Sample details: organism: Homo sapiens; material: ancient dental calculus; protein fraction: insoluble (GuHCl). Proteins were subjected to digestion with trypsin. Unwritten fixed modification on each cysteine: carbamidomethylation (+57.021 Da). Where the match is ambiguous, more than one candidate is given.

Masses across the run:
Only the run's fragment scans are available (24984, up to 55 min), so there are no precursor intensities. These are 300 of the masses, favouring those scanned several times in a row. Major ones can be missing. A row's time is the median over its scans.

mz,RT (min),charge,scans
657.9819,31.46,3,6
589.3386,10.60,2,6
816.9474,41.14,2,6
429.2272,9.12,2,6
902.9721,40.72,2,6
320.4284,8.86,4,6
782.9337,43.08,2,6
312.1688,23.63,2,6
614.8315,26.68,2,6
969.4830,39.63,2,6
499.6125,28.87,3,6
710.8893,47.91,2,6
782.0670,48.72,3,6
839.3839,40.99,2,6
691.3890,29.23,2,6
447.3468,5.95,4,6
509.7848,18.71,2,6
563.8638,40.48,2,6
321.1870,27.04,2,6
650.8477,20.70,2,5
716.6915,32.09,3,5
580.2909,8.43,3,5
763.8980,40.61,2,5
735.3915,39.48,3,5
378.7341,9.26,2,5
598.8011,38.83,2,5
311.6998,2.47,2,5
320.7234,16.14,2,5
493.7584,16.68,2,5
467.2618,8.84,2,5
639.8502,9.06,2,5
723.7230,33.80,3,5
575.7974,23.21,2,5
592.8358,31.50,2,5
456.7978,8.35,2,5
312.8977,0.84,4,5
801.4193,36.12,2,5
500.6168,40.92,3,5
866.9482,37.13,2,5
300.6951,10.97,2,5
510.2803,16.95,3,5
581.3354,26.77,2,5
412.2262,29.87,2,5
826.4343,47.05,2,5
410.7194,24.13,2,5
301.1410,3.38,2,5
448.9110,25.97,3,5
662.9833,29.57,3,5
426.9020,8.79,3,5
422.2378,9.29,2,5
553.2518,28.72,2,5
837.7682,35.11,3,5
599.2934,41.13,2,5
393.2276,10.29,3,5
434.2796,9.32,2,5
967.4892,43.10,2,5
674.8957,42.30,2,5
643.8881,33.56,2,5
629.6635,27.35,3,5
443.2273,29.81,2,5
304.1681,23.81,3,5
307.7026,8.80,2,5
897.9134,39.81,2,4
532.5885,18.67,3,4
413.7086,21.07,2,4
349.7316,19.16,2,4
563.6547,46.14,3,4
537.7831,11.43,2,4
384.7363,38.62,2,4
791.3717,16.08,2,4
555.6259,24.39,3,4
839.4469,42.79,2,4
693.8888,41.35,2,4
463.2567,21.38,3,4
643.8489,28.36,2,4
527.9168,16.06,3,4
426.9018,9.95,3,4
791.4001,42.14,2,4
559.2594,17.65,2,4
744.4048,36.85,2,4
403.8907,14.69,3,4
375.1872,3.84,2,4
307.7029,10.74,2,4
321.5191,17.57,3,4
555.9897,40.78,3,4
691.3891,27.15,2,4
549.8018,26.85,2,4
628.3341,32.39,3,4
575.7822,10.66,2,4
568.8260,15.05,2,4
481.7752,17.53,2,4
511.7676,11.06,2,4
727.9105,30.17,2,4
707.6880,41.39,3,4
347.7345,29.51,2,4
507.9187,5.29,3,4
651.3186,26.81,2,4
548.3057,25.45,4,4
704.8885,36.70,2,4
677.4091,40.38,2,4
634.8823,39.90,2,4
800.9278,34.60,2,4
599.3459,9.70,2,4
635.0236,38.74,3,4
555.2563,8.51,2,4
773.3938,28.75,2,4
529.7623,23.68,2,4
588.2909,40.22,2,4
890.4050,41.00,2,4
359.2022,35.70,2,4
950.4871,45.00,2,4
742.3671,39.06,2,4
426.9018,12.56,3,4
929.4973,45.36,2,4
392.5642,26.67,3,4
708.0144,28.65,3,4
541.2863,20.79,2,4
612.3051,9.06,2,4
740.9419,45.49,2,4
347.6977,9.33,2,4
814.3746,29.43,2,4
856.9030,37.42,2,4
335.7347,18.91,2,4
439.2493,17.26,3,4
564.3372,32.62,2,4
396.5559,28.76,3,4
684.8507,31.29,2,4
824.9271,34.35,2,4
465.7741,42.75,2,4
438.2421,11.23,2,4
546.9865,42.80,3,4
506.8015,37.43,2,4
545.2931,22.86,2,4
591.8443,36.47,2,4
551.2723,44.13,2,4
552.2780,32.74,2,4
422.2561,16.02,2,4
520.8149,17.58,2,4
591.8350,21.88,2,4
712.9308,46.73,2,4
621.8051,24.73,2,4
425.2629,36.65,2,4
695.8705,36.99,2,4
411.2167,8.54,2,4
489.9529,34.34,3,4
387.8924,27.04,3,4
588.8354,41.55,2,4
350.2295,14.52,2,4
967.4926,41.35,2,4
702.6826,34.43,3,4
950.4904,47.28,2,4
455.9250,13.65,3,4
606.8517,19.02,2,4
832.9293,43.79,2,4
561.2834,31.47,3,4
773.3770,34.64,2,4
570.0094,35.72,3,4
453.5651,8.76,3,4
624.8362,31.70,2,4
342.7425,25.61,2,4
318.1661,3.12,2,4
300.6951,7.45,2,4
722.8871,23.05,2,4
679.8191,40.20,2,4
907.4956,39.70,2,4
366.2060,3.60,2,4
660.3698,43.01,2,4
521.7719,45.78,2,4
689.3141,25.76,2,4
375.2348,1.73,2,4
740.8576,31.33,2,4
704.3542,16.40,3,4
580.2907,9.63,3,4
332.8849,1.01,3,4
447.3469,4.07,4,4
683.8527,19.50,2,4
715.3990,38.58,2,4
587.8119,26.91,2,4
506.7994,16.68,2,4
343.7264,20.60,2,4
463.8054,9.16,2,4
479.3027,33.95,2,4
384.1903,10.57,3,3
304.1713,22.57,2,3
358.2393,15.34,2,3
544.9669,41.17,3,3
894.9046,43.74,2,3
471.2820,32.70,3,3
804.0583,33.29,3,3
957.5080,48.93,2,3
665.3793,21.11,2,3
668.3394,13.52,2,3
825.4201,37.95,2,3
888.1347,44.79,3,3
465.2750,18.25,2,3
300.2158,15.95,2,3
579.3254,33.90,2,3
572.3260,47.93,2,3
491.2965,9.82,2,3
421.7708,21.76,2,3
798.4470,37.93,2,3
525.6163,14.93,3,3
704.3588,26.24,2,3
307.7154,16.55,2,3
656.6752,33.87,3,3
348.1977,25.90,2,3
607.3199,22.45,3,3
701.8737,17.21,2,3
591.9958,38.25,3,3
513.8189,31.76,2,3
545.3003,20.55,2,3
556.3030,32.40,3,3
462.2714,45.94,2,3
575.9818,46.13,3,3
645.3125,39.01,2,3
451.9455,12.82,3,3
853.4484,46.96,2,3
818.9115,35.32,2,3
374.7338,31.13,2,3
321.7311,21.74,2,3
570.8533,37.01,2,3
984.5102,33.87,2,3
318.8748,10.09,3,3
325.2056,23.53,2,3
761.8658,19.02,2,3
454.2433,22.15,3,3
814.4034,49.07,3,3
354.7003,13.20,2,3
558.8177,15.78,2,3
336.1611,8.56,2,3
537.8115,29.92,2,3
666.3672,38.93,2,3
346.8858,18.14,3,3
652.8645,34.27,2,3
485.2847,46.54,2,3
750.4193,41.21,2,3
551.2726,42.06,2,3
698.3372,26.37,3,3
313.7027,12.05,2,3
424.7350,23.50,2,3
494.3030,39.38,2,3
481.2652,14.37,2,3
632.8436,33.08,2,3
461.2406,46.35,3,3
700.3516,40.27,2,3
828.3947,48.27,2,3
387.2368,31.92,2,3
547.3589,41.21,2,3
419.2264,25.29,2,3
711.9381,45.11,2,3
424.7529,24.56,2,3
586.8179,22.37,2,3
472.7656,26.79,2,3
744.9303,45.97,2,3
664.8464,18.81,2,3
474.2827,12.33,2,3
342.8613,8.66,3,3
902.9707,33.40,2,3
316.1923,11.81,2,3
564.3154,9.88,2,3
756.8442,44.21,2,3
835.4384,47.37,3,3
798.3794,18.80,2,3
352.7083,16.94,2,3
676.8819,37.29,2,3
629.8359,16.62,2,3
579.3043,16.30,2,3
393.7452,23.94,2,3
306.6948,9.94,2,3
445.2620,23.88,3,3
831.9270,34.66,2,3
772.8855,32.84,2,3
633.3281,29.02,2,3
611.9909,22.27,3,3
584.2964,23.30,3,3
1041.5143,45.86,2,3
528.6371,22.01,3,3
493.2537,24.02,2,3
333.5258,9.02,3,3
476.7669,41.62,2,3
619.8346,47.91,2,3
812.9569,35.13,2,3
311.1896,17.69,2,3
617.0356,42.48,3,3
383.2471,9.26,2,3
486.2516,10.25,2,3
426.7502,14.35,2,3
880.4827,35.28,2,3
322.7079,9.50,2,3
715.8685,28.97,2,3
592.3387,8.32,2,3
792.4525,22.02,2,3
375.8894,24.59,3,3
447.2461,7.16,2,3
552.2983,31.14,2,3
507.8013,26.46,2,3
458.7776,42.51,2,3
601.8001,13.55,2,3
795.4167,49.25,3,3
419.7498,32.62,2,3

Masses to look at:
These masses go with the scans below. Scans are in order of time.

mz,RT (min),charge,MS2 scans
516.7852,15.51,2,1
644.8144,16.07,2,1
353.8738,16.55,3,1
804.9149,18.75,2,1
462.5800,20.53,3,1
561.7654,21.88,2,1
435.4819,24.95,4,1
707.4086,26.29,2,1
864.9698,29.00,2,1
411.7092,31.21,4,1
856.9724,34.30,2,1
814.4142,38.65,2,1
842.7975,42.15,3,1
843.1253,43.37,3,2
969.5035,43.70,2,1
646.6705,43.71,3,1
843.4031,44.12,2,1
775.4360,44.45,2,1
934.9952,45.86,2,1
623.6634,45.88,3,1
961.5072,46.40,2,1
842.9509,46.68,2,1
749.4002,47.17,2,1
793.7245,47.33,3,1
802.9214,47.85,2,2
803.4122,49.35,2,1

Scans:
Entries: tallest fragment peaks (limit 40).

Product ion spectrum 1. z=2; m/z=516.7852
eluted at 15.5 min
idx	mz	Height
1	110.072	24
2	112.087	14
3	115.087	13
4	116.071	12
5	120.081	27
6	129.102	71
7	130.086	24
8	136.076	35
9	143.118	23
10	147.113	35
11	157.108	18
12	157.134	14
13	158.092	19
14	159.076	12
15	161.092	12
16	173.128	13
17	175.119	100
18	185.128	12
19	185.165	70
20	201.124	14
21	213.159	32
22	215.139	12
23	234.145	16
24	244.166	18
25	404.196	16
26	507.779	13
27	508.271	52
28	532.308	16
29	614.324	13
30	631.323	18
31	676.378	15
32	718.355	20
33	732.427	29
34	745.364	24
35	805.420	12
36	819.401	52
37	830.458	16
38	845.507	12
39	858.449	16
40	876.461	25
Call: RAEVASMLR
Assignment confidence: 99%
Peak assignments: {"R-NH3 immonium": 112.09, "y1-H2O": 157.11, "y1-NH3": 158.09, "y1": 175.12, "parent-H2O(2+)": 507.78, "parent-NH3(2+)": 508.27, "b6": 614.32, "y6": 676.38, "b7": 745.36, "y7": 805.42, "a8": 830.46, "b8": 858.45, "y8": 876.46}

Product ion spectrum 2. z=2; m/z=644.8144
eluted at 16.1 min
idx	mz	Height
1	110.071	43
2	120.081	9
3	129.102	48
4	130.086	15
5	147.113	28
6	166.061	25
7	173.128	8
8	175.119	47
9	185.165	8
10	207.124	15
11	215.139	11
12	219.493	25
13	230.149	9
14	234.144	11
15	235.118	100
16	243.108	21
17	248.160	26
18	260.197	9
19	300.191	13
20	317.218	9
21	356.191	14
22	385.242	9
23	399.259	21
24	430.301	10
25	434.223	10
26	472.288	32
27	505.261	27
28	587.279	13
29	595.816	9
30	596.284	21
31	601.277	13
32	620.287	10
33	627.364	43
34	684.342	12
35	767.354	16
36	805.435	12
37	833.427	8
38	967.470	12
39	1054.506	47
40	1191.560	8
Call: PHSSIFDAGETK
Assignment confidence: 99%
Peak assignments: {"H immonium": 110.07, "F immonium": 120.08, "y1-H2O": 129.10, "y1-NH3": 130.09, "y1": 147.11, "a2": 207.12, "y2-H2O": 230.15, "b2": 235.12, "y2": 248.16, "y4": 434.22, "y5": 505.26, "y11-H2O(2+)": 587.28, "y11(2+)": 596.28, "y6": 620.29, "y7": 767.35, "y9": 967.47, "y10": 1054.51, "y11": 1191.56}

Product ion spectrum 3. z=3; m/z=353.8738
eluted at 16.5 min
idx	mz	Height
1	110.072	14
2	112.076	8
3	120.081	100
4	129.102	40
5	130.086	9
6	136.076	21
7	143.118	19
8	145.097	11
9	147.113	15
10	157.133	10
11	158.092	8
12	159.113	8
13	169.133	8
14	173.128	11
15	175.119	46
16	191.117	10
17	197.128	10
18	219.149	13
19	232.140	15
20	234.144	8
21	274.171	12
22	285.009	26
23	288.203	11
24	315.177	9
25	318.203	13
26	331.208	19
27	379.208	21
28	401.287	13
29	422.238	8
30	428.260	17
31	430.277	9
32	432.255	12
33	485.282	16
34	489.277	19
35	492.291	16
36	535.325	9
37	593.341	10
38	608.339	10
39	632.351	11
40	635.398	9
Call: GTRIFGPVGR
Assignment confidence: 99%
Peak assignments: {"F immonium": 120.08, "b3(2+)": 158.09, "y1": 175.12, "y2": 232.14, "b3": 315.18, "y3": 331.21, "b4": 428.26, "y5": 485.28, "b6": 632.35}

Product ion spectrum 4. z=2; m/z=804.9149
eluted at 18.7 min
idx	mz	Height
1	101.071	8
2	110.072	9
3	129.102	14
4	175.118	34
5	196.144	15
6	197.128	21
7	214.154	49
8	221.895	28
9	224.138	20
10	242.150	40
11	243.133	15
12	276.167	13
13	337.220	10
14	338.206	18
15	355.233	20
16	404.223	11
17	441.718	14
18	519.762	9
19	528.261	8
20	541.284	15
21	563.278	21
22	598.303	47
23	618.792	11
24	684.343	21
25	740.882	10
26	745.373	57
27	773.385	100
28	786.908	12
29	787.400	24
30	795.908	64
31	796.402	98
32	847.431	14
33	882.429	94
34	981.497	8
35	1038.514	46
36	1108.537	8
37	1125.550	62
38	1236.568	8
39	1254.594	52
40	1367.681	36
Call: QLLESGVHFGHQTR
Assignment confidence: 99%
Peak assignments: {"a1": 101.07, "H immonium": 110.07, "y1": 175.12, "a2": 214.15, "b2-H2O": 224.14, "b2": 242.15, "int(LE)": 243.13, "y2": 276.17, "b3-H2O": 337.22, "b3-NH3": 338.21, "b3": 355.23, "y3": 404.22, "y7(2+)": 441.72, "y9(2+)": 519.76, "y4": 541.28, "y10(2+)": 563.28, "y5": 598.30, "y11-H2O(2+)": 618.79, "y12(2+)": 684.34, "y13(2+)": 740.88, "y6": 745.37, "parent-H2O(2+)": 795.91, "parent-NH3(2+)": 796.40, "b8-NH3": 847.43, "y7": 882.43, "y8": 981.50, "y9": 1038.51, "y10": 1125.55, "y11": 1254.59, "y12": 1367.68}

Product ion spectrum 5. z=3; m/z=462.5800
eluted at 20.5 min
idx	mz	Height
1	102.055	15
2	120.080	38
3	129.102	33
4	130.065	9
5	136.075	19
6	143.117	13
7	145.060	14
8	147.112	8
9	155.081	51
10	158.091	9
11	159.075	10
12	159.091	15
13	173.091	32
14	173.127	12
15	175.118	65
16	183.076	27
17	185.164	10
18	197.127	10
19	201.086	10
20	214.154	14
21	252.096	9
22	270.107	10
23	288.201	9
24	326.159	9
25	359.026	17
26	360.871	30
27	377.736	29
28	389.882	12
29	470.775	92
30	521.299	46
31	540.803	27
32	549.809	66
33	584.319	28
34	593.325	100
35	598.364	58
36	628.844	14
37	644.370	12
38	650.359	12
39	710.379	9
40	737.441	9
Call: EASGTWRPNVIR
Assignment confidence: 99%
Peak assignments: {"a1": 102.06, "int(SG)": 145.06, "y1-NH3": 158.09, "int(AS)": 159.08, "W immonium": 159.09, "a2": 173.09, "y1": 175.12, "b2-H2O": 183.08, "b2": 201.09, "b3-H2O": 270.11, "y2": 288.20, "y6(2+)": 377.74, "y7(2+)": 470.78, "y8(2+)": 521.30, "y9-H2O(2+)": 540.80, "y9(2+)": 549.81, "y10-H2O(2+)": 584.32, "y10(2+)": 593.33, "y5": 598.36, "y11(2+)": 628.84, "y6-NH3": 737.44}

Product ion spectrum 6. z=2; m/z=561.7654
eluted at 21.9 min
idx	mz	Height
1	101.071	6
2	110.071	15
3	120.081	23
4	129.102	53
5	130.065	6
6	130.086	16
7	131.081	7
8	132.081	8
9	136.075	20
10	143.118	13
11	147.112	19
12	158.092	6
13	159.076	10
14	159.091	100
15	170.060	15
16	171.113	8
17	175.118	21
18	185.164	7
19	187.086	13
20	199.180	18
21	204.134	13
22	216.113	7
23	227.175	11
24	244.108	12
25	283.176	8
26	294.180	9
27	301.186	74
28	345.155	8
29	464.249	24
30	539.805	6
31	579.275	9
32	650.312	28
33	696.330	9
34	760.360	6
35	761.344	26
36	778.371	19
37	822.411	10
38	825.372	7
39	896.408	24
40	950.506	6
Call: TGWQADYPGK
Assignment confidence: 99%
Peak assignments: {"Q immonium": 101.07, "y1-H2O": 129.10, "y1-NH3": 130.09, "a2": 131.08, "Y immonium": 136.08, "y1": 147.11, "b2": 159.08, "W immonium": 159.09, "y2": 204.13, "int(GW-CO)": 216.11, "int(GW)": 244.11, "y3-H2O": 283.18, "y3": 301.19, "b3": 345.16, "y4": 464.25, "y5": 579.28, "y6": 650.31, "y7-H2O": 760.36, "y7-NH3": 761.34, "y7": 778.37}

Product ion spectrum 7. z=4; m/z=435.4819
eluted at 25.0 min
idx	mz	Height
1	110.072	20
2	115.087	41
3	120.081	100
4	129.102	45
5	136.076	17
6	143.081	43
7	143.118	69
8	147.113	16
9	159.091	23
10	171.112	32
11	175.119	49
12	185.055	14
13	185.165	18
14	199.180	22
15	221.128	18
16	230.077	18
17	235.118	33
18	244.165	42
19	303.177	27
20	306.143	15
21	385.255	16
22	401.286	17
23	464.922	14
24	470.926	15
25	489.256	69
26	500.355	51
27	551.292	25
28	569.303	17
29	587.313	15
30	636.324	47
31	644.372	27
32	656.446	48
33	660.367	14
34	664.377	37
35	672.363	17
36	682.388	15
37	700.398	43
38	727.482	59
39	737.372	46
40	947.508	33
Call: VDNPHTKPLTFWQR
Assignment confidence: 99%
Peak assignments: {"H immonium": 110.07, "F immonium": 120.08, "W immonium": 159.09, "y1": 175.12, "y2": 303.18, "y11(3+)": 470.93, "y3": 489.26, "y4": 636.32, "y5": 737.37, "y7": 947.51}

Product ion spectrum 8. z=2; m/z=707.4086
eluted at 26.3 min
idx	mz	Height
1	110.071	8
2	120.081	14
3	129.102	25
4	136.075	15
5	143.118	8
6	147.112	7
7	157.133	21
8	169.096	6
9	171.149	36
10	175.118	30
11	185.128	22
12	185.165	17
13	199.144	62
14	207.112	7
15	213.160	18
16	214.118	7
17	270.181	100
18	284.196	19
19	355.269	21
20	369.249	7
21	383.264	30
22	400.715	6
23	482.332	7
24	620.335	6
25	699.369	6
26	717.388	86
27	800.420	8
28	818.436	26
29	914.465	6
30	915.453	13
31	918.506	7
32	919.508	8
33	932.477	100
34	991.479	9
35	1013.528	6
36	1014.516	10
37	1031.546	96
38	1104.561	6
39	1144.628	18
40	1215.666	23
Call: VVAIVNTPGSTISR
Assignment confidence: 99%
Peak assignments: {"int(AI-CO)": 157.13, "a2": 171.15, "y1": 175.12, "int(AI)": 185.13, "int(IV-CO)": 185.17, "b2": 199.14, "int(IV)": 213.16, "int(VN)": 214.12, "b3": 270.18, "int(VAI)": 284.20, "a4": 355.27, "b4": 383.26, "y8-H2O(2+)": 400.72, "b5": 482.33, "y6": 620.34, "y7": 717.39, "y8-H2O": 800.42, "y8": 818.44, "y9-H2O": 914.47, "y9-NH3": 915.45, "y9": 932.48, "y10-H2O": 1013.53, "y10-NH3": 1014.52, "y10": 1031.55, "y11": 1144.63, "y12": 1215.67}

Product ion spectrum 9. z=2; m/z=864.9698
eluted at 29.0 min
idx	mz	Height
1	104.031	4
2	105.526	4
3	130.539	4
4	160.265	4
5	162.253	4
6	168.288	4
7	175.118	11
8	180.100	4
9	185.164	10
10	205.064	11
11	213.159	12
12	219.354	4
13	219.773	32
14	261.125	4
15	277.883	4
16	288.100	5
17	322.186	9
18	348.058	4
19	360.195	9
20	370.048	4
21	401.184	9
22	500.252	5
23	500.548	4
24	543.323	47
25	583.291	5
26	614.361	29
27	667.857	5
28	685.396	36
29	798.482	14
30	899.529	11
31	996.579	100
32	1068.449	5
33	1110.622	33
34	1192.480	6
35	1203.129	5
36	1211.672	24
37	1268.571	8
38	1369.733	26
Call: VLM(+15.99)GTTNPTLAAPGTIR
Assignment confidence: 99%
Peak assignments: {"y1": 175.12, "a2": 185.16, "int(M(+15.99)G)": 205.06, "b2": 213.16, "int(LM(+15.99))": 261.13, "b3": 360.20, "b5-H2O": 500.25, "y5": 543.32, "y6": 614.36, "y7": 685.40, "y8": 798.48, "y9": 899.53, "y10": 996.58, "y11": 1110.62, "y12": 1211.67, "y14": 1369.73}

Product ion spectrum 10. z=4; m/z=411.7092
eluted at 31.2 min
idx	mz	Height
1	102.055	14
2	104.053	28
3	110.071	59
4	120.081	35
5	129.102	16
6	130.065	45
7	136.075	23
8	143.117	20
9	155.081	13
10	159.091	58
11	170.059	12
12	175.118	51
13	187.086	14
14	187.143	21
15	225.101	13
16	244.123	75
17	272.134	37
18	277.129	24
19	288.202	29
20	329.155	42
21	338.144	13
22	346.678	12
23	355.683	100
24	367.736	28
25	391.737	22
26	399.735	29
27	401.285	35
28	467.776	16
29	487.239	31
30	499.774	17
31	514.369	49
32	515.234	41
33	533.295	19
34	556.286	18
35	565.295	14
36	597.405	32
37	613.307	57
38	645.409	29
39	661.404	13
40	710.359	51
Call: RDGWMAEHM(+15.99)LILR
Assignment confidence: 90%
Runners-up: RDGWM(+15.99)AEHMLILR, probability 5%
Positional isomers that this scan does not fully resolve.
Peak assignments for the first candidate: {"E immonium": 102.06, "M immonium": 104.05, "H immonium": 110.07, "W immonium": 159.09, "y1": 175.12, "b2": 272.13, "y2": 288.20, "b3": 329.16, "int(AEH)": 338.14, "y6-CH4SO(2+)": 367.74, "y6(2+)": 399.74, "y3": 401.29, "y8-CH4SO(2+)": 467.78, "a4": 487.24, "y8(2+)": 499.77, "y4": 514.37, "b4": 515.23, "y9-CH4SO(2+)": 533.30, "y9-H2O(2+)": 556.29, "y9(2+)": 565.30, "y5-CH4SO": 597.41, "y5": 661.40}

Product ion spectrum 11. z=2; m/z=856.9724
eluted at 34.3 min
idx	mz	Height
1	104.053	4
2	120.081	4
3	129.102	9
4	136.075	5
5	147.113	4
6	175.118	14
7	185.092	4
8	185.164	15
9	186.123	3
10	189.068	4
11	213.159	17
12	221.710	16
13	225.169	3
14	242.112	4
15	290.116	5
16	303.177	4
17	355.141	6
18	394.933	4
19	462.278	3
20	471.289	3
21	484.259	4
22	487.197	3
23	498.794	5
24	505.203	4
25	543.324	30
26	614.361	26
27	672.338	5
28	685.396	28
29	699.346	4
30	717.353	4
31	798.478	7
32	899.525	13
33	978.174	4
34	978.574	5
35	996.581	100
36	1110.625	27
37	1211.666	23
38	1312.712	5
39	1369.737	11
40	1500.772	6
Against scan 9, the neutral mass is about 15.99 Da lighter. The peaks in common include that scan's y6, y7, y8, y9, y10, y11, y12 and y14.
Call: VLMGTTNPTLAAPGTIR
Assignment confidence: 99%
Peak assignments: {"M immonium": 104.05, "y1": 175.12, "a2": 185.16, "int(MG)": 189.07, "b2": 213.16, "int(MGT)": 290.12, "b5-H2O": 484.26, "y10(2+)": 498.79, "y5": 543.32, "y6": 614.36, "y7": 685.40, "b7-H2O": 699.35, "b7": 717.35, "y8": 798.48, "y9": 899.53, "y10-H2O": 978.57, "y10": 996.58, "y11": 1110.63, "y12": 1211.67, "y13": 1312.71, "y14": 1369.74, "y15": 1500.77}

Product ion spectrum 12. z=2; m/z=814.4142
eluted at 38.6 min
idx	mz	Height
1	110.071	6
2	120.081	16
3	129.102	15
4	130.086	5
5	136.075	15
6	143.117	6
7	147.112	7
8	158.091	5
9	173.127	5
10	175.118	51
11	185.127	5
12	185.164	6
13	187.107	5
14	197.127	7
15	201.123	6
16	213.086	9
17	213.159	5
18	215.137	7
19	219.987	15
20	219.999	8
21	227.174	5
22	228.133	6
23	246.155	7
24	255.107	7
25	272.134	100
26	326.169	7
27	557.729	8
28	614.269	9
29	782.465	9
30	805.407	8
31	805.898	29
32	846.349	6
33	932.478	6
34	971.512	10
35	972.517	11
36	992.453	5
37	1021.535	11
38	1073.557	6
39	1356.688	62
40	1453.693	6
Call: RDGWMAEHMLILR
Assignment confidence: 90%
Peak assignments: {"H immonium": 110.07, "y1-NH3": 158.09, "y1": 175.12, "int(LI)": 227.17, "b2-NH3": 255.11, "b2": 272.13, "b9(2+)": 557.73, "b10(2+)": 614.27, "y6": 782.47, "parent-H2O(2+)": 805.41, "parent-NH3(2+)": 805.90, "b7": 846.35, "y11": 1356.69, "b12": 1453.69}

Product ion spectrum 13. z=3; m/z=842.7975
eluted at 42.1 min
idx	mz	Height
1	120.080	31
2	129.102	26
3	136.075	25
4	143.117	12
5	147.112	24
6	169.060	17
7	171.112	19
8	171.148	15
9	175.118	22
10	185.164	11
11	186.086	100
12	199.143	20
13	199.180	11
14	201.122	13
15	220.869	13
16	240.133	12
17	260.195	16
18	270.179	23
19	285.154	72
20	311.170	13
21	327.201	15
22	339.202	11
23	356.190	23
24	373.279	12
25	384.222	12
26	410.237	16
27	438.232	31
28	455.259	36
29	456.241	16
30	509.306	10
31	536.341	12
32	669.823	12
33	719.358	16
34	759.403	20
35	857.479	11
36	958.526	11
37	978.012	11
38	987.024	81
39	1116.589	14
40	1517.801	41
Call: GQVVAVPGSITPHTNFTGQVYILK
Assignment confidence: 90%
Peak assignments: {"F immonium": 120.08, "y1-H2O": 129.10, "Y immonium": 136.08, "int(VA-CO)": 143.12, "y1": 147.11, "b2-NH3": 169.06, "int(VA)": 171.11, "int(VV-CO)": 171.15, "b2": 186.09, "int(VV)": 199.14, "int(SI)": 201.12, "y2": 260.20, "int(VVA)": 270.18, "b3": 285.15, "int(QVV)": 327.20, "y3": 373.28, "b4": 384.22, "b5-NH3": 438.23, "b5": 455.26, "int(PGSIT)": 456.24, "y4": 536.34, "y13(2+)": 759.40, "y18-H2O(2+)": 978.01, "y18(2+)": 987.02, "y13": 1517.80}

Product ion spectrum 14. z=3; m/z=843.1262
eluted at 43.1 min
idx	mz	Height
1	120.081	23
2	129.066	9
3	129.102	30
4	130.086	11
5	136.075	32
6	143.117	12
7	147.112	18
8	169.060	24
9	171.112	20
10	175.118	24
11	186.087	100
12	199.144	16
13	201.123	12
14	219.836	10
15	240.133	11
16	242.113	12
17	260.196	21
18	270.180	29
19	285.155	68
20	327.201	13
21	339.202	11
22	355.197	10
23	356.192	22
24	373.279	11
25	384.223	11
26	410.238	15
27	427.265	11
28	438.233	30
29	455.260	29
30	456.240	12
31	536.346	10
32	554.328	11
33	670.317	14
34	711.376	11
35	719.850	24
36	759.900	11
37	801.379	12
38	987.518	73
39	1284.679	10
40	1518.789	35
Relative to scan 13, the neutral mass is about 0.99 Da heavier. The peaks in common include that scan's b2, b3, b4, b5, y1, y2, y3 and y4. Shifted by that mass, divided by the ion's charge: scan 13's y13 to 1518.79, y13(2+) to 759.90, y18(2+) to 987.52.
Call: GQVVAVPGSITPHTN(+0.98)FTGQVYILK
Assignment confidence: 55%
Runners-up: GQVVAVPGSITPHTNFTGQ(+0.98)VYILK, probability 40%
Positional isomers that this scan does not fully resolve.
Peak assignments for the first candidate: {"F immonium": 120.08, "y1-H2O": 129.10, "y1-NH3": 130.09, "Y immonium": 136.08, "int(VA-CO)": 143.12, "y1": 147.11, "b2-NH3": 169.06, "int(VA)": 171.11, "b2": 186.09, "int(VV)": 199.14, "int(SI)": 201.12, "int(PGS)": 242.11, "y2": 260.20, "int(VVA)": 270.18, "b3": 285.16, "int(QVV)": 327.20, "int(PGSI)": 355.20, "y3": 373.28, "b4": 384.22, "a5": 427.27, "b5-NH3": 438.23, "b5": 455.26, "y4": 536.35, "b6": 554.33, "y12(2+)": 711.38, "y13(2+)": 759.90, "y18(2+)": 987.52, "y11": 1284.68, "y13": 1518.79}

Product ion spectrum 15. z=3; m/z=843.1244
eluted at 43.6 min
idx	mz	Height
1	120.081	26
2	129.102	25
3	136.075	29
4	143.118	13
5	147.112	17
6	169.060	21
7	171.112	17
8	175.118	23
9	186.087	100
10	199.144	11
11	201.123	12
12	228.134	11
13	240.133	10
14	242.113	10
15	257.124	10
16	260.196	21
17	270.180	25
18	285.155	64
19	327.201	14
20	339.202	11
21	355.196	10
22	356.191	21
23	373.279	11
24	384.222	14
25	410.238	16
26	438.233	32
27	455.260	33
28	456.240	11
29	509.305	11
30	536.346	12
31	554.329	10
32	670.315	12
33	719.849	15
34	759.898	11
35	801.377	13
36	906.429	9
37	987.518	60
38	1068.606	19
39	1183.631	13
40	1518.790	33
Compared with scan 13, the neutral mass is about 0.98 Da heavier. The peaks in common include that scan's b2, b3, b4, b5, y1, y2, y3 and y4. Shifted by that mass, divided by the ion's charge: scan 13's y13 to 1518.79, y13(2+) to 759.90, y18(2+) to 987.52.
Call: GQVVAVPGSITPHTN(+0.98)FTGQVYILK
Assignment confidence: 95%
Peak assignments: {"F immonium": 120.08, "y1-H2O": 129.10, "Y immonium": 136.08, "int(VA-CO)": 143.12, "y1": 147.11, "b2-NH3": 169.06, "int(VA)": 171.11, "b2": 186.09, "int(VV)": 199.14, "int(SI)": 201.12, "int(QV)": 228.13, "int(PGS)": 242.11, "y2": 260.20, "int(VVA)": 270.18, "b3": 285.16, "int(QVV)": 327.20, "int(PGSI)": 355.20, "y3": 373.28, "b4": 384.22, "b5-NH3": 438.23, "b5": 455.26, "int(PGSIT)": 456.24, "y4": 536.35, "b6": 554.33, "y13(2+)": 759.90, "y18(2+)": 987.52, "y9": 1068.61, "y10": 1183.63, "y13": 1518.79}

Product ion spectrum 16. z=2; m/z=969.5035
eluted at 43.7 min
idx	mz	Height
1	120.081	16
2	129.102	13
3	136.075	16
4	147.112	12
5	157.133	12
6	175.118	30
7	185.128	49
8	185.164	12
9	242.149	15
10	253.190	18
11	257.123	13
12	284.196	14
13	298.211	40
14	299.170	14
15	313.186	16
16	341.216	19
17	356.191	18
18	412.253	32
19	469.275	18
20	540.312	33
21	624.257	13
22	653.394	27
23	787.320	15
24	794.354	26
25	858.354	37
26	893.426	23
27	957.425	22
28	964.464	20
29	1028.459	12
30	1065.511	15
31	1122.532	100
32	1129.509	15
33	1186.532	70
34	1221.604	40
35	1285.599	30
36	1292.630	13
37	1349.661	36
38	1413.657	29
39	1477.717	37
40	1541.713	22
Call: IAIVGAGAVGTAVAYACAM(+15.99)R
Assignment confidence: 99%
Peak assignments: {"Y immonium": 136.08, "a2": 157.13, "y1": 175.12, "b2": 185.13, "int(AVA)": 242.15, "int(GAGA)": 257.12, "int(AIV)": 284.20, "b3": 298.21, "int(AGAV)": 299.17, "int(AIVG)": 341.22, "y5": 624.26, "b8": 653.39, "y6": 787.32, "y7-CH4SO": 794.35, "y7": 858.35, "y8-CH4SO": 893.43, "y8": 957.43, "y9-CH4SO": 964.46, "y9": 1028.46, "y10-CH4SO": 1065.51, "y11-CH4SO": 1122.53, "y10": 1129.51, "y11": 1186.53, "y12-CH4SO": 1221.60, "y12": 1285.60, "y13-CH4SO": 1292.63, "y14-CH4SO": 1349.66, "y14": 1413.66, "y16-CH4SO": 1477.72, "y16": 1541.71}

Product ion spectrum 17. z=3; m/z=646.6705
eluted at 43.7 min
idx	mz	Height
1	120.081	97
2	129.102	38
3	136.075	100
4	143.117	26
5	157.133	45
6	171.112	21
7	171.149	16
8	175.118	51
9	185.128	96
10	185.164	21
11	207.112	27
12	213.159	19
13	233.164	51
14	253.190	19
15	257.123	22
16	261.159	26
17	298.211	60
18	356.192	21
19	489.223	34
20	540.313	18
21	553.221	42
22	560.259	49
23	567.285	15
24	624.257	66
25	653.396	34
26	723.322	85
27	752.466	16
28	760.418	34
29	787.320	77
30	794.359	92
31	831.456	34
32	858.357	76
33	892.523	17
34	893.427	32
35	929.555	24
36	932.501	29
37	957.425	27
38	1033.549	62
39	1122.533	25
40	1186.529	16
The same neutral mass as scan 16, at another charge and at about the same time. Shared peaks include scan 16's b3, b8, y1, y5, y6, y7, y8 and y11.
Call: IAIVGAGAVGTAVAYACAM(+15.99)R
Assignment confidence: 99%
Peak assignments: {"Y immonium": 136.08, "int(AV-CO)": 143.12, "a2": 157.13, "int(AV)": 171.11, "y1": 175.12, "b2": 185.13, "int(IV-CO)": 185.16, "int(IV)": 213.16, "int(GAGA)": 257.12, "b3": 298.21, "y4-CH4SO": 489.22, "y4": 553.22, "y5-CH4SO": 560.26, "y5": 624.26, "b8": 653.40, "y6-CH4SO": 723.32, "b9": 752.47, "y6": 787.32, "y7-CH4SO": 794.36, "y7": 858.36, "b11-H2O": 892.52, "y8-CH4SO": 893.43, "y8": 957.43, "y11-CH4SO": 1122.53, "y11": 1186.53}

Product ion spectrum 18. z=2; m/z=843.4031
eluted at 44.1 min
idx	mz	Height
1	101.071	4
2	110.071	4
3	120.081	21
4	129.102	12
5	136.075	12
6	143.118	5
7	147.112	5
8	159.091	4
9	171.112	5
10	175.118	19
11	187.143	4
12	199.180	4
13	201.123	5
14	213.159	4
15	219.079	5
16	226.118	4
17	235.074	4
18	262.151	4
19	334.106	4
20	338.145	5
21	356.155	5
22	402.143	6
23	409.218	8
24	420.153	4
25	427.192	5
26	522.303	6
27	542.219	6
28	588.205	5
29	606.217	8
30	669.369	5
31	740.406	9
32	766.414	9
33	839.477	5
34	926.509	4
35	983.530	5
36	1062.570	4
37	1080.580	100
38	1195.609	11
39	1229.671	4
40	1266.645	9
Call: SGGSMADPGSVAFLFSR
Assignment confidence: 99%
Peak assignments: {"F immonium": 120.08, "int(VA-CO)": 143.12, "int(VA)": 171.11, "y1": 175.12, "int(SM)": 219.08, "y2": 262.15, "b5-H2O": 402.14, "y3": 409.22, "b5": 420.15, "y4": 522.30, "b7-H2O": 588.21, "b7": 606.22, "y5": 669.37, "y6": 740.41, "y7": 839.48, "y8": 926.51, "y9": 983.53, "y10-H2O": 1062.57, "y10": 1080.58, "y11": 1195.61, "y12": 1266.65}

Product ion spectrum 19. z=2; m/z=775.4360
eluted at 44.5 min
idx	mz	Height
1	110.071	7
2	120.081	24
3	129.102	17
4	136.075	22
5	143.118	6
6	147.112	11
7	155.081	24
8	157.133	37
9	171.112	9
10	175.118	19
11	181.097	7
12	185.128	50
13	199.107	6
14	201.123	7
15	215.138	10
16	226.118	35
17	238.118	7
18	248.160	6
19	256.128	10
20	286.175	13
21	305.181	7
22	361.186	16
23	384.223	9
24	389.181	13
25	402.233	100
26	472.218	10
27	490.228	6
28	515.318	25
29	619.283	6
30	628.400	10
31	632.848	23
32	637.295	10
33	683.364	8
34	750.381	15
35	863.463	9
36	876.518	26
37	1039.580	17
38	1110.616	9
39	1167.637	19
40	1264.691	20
Call: ALTPGAYTFILPGTK
Assignment confidence: 99%
Peak assignments: {"F immonium": 120.08, "y1-H2O": 129.10, "Y immonium": 136.08, "y1": 147.11, "int(PG)": 155.08, "a2": 157.13, "int(TP-CO)": 171.11, "int(TP-H2O)": 181.10, "b2": 185.13, "int(TP)": 199.11, "int(LT)": 215.14, "int(PGA)": 226.12, "int(TPG-H2O)": 238.12, "y2": 248.16, "int(TPG)": 256.13, "b3": 286.18, "y3": 305.18, "y4-H2O": 384.22, "int(PGAY)": 389.18, "y4": 402.23, "int(PGAYT)": 490.23, "y5": 515.32, "y6": 628.40, "y12(2+)": 632.85, "int(PGAYTF)": 637.30, "y8": 876.52, "y9": 1039.58, "y10": 1110.62, "y11": 1167.64, "y12": 1264.69}

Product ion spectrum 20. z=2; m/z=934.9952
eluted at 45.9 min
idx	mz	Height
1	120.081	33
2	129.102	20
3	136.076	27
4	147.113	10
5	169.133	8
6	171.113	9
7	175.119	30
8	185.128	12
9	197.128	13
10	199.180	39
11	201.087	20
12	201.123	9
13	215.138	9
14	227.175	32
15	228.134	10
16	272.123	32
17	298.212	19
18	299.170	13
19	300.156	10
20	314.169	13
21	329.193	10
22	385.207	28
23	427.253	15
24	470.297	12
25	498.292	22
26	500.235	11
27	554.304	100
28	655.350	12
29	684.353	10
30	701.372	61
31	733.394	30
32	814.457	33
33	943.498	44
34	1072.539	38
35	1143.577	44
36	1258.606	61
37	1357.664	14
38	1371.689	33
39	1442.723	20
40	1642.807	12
Call: LIAEALDAEEIFPAGPGR
Assignment confidence: 99%
Peak assignments: {"F immonium": 120.08, "y1": 175.12, "int(IA)": 185.13, "a2": 199.18, "int(AE)": 201.09, "b2": 227.18, "int(AEA)": 272.12, "b3": 298.21, "int(ALD)": 300.16, "int(IAE)": 314.17, "y3": 329.19, "int(IAEA)": 385.21, "b4": 427.25, "a5": 470.30, "b5": 498.29, "y6": 554.30, "y7": 701.37, "y8": 814.46, "y9": 943.50, "y10": 1072.54, "y11": 1143.58, "y12": 1258.61, "y13": 1371.69, "y14": 1442.72, "y16": 1642.81}

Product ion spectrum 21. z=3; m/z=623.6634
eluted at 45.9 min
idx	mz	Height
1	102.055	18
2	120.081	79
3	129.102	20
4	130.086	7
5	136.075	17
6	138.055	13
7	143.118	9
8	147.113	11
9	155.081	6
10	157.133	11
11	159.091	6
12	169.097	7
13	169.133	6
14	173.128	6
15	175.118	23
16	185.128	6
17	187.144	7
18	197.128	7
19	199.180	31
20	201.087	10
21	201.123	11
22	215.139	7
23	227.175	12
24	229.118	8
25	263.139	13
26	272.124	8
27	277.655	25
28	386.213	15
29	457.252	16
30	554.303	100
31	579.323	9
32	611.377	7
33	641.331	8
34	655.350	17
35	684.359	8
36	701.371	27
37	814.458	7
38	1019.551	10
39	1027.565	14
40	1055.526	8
The same neutral mass as scan 20, in a different charge state and at about the same time. Shared peaks include that scan's b2, y1, y6, y7 and y8.
Call: LIAEALDAEEIFPAGPGR
Assignment confidence: 90%
Peak assignments: {"E immonium": 102.06, "F immonium": 120.08, "int(GP)": 155.08, "int(IA-CO)": 157.13, "int(PA)": 169.10, "y1": 175.12, "int(IA)": 185.13, "a2": 199.18, "int(AE)": 201.09, "int(LD-CO)": 201.12, "b2": 227.18, "int(LD)": 229.12, "int(AEA)": 272.12, "y6(2+)": 277.66, "y4": 386.21, "y5": 457.25, "y6": 554.30, "b6": 611.38, "y7": 701.37, "y8": 814.46, "b10": 1055.53}

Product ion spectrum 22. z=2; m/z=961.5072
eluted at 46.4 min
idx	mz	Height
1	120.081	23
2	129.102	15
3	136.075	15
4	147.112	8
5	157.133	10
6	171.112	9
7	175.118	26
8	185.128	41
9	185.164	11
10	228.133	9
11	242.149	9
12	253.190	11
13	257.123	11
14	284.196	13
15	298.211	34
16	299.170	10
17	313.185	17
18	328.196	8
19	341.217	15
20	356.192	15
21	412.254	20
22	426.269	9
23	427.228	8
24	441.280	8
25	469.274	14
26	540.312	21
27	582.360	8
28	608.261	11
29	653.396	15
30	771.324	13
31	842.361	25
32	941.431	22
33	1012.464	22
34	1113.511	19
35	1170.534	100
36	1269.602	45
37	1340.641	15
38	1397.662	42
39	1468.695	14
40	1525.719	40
Against scan 17, the neutral mass is about 15.99 Da lighter. The peaks in common include that scan's b2, b3, b8 and y1. Moved by the same mass: that scan's y5 to 608.26, y6 to 771.32, y7 to 842.36, y8 to 941.43, y11 to 1170.53.
Call: IAIVGAGAVGTAVAYACAMR
Assignment confidence: 99%
Peak assignments: {"Y immonium": 136.08, "a2": 157.13, "int(AV)": 171.11, "y1": 175.12, "b2": 185.13, "int(VGA)": 228.13, "int(AVA)": 242.15, "int(GAGA)": 257.12, "int(AIV)": 284.20, "b3": 298.21, "int(AGAV)": 299.17, "int(AIVG)": 341.22, "b7": 582.36, "y5": 608.26, "b8": 653.40, "y6": 771.32, "y7": 842.36, "y8": 941.43, "y9": 1012.46, "y10": 1113.51, "y11": 1170.53, "y12": 1269.60, "y13": 1340.64, "y14": 1397.66, "y15": 1468.70, "y16": 1525.72}

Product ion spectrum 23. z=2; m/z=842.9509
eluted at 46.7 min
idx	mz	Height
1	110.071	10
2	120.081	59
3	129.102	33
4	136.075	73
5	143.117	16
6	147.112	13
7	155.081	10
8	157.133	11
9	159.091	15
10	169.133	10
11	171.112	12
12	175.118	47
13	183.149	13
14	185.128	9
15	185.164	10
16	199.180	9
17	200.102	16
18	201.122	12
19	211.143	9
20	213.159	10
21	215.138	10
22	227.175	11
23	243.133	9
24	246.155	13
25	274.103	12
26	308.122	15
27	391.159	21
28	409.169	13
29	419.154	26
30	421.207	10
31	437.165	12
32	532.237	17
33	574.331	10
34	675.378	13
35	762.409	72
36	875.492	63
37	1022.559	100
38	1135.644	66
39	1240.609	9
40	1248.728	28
Call: ESGYLLFLSTSQIAR
Assignment confidence: 99%
Peak assignments: {"F immonium": 120.08, "Y immonium": 136.08, "int(IA-CO)": 157.13, "y1": 175.12, "int(IA)": 185.13, "int(LL-CO)": 199.18, "int(LS)": 201.12, "int(LL)": 227.18, "y2": 246.16, "b3": 274.10, "int(SGY)": 308.12, "a4": 409.17, "b4-H2O": 419.15, "int(SGYL)": 421.21, "b4": 437.17, "b5-H2O": 532.24, "y5": 574.33, "y6": 675.38, "y7": 762.41, "y8": 875.49, "y9": 1022.56, "y10": 1135.64, "y11": 1248.73}

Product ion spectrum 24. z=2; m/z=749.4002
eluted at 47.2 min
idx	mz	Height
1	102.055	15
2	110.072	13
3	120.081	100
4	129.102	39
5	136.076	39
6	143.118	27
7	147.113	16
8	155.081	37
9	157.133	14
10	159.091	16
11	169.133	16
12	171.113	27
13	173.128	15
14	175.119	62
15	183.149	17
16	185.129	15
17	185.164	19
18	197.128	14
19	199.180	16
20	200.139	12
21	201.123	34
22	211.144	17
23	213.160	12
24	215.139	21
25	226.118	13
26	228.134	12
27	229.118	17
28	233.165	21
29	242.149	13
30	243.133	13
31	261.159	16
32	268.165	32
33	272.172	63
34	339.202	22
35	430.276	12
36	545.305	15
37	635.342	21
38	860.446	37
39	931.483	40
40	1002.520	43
Call: DIPGLAASIN(+0.98)DLAAR
Assignment confidence: 95%
Peak assignments: {"y1": 175.12, "a2": 201.12, "b2": 229.12, "int(GLA)": 242.15, "int(IPG)": 268.17, "int(PGLA)": 339.20, "y4": 430.28, "y5": 545.31, "y13(2+)": 635.34, "y8": 860.45, "y9": 931.48, "y10": 1002.52}

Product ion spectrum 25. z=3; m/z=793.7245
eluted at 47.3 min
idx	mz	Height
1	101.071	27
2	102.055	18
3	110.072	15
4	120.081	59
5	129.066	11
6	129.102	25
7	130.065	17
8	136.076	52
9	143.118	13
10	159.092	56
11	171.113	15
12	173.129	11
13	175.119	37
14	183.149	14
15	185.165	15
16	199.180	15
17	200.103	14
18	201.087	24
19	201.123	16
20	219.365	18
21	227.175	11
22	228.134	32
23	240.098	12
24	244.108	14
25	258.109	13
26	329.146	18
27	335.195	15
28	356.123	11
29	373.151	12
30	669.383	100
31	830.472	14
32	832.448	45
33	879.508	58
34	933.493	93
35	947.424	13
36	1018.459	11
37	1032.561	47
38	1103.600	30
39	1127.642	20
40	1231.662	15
Call: WGEAQDFLAEQAVTYPLFHR as its M+1 isotope
Assignment confidence: 99%
Peak assignments: {"Q immonium": 101.07, "E immonium": 102.06, "H immonium": 110.07, "F immonium": 120.08, "Y immonium": 136.08, "int(AV-CO)": 143.12, "W immonium": 159.09, "int(AV)": 171.11, "int(VT-CO)": 173.13, "y1": 175.12, "int(AQ)": 200.10, "int(EA)": 201.09, "int(VT)": 201.12, "int(EQ-H2O)": 240.10, "b2": 244.11, "int(EQ)": 258.11, "int(EAQ)": 329.15, "y5(2+)": 335.20, "b3": 373.15, "y5": 669.38, "y6": 832.45, "y7": 933.49, "b8": 947.42, "b9": 1018.46, "y8": 1032.56, "y9": 1103.60, "y10": 1231.66}

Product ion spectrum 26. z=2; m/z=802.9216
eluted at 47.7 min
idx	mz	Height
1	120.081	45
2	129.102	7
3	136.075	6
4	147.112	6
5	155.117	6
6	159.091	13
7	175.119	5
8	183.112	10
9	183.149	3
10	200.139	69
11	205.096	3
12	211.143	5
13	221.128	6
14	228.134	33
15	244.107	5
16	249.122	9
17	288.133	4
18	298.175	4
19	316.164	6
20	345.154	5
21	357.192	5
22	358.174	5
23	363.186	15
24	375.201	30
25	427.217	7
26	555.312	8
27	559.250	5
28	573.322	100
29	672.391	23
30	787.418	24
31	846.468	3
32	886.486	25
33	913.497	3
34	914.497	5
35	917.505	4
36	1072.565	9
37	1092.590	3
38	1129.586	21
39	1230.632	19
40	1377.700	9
Call: NLFTGWVDVPLSEK
Assignment confidence: 99%
Peak assignments: {"F immonium": 120.08, "y1-H2O": 129.10, "y1": 147.11, "W immonium": 159.09, "int(PL-CO)": 183.15, "a2": 200.14, "int(PL)": 211.14, "int(FT-CO)": 221.13, "b2": 228.13, "int(GW)": 244.11, "int(FT)": 249.12, "int(PLS)": 298.18, "int(TGW)": 345.15, "b3-H2O": 357.19, "b3-NH3": 358.17, "y3": 363.19, "b3": 375.20, "int(PLSE)": 427.22, "y5-H2O": 555.31, "y5": 573.32, "y6": 672.39, "y7": 787.42, "y8": 886.49, "y9": 1072.57, "y11": 1230.63, "y12": 1377.70}

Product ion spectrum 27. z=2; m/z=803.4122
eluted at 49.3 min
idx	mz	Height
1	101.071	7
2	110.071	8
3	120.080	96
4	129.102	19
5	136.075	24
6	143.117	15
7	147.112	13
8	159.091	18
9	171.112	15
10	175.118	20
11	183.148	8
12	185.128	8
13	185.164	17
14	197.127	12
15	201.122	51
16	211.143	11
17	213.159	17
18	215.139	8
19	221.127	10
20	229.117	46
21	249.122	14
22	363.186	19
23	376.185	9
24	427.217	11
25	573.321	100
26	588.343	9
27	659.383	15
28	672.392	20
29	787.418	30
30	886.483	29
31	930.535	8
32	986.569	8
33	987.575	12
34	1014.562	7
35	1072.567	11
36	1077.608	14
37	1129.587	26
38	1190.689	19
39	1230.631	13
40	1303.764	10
Against scan 26, the neutral mass is about 0.98 Da heavier. The peaks in common include that scan's y1, y3, y5, y6, y7, y8, y9 and y11. Shifted by that mass: scan 26's b2 to 229.12, b3 to 376.19.
Call: N(+0.98)LFTGWVDVPLSEK
Assignment confidence: 98%
Peak assignments: {"F immonium": 120.08, "y1-H2O": 129.10, "y1": 147.11, "W immonium": 159.09, "int(PL-CO)": 183.15, "int(VP)": 197.13, "a2": 201.12, "int(PL)": 211.14, "int(FT-CO)": 221.13, "b2": 229.12, "int(FT)": 249.12, "y3": 363.19, "b3": 376.19, "int(PLSE)": 427.22, "y5": 573.32, "y6": 672.39, "y7": 787.42, "y8": 886.48, "y9": 1072.57, "y10": 1129.59, "y11": 1230.63}

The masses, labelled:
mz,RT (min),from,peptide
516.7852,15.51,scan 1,RAEVASMLR
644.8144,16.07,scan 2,PHSSIFDAGETK
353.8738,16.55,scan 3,GTRIFGPVGR
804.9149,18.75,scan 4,QLLESGVHFGHQTR
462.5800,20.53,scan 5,EASGTWRPNVIR
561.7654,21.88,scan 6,TGWQADYPGK
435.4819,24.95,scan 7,VDNPHTKPLTFWQR
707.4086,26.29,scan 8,VVAIVNTPGSTISR
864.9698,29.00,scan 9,VLM(+15.99)GTTNPTLAAPGTIR
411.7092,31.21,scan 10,RDGWMAEHM(+15.99)LILR (site uncertain)
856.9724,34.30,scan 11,VLMGTTNPTLAAPGTIR
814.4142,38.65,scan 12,RDGWMAEHMLILR
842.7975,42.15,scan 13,GQVVAVPGSITPHTNFTGQVYILK
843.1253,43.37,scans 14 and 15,GQVVAVPGSITPHTN(+0.98)FTGQVYILK
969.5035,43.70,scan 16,IAIVGAGAVGTAVAYACAM(+15.99)R
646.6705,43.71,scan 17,IAIVGAGAVGTAVAYACAM(+15.99)R
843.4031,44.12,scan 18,SGGSMADPGSVAFLFSR
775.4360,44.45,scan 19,ALTPGAYTFILPGTK
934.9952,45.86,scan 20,LIAEALDAEEIFPAGPGR
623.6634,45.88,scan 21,LIAEALDAEEIFPAGPGR
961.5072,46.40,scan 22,IAIVGAGAVGTAVAYACAMR
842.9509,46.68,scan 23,ESGYLLFLSTSQIAR
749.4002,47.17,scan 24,DIPGLAASIN(+0.98)DLAAR
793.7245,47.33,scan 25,WGEAQDFLAEQAVTYPLFHR as its M+1 isotope
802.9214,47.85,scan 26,NLFTGWVDVPLSEK
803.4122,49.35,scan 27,N(+0.98)LFTGWVDVPLSEK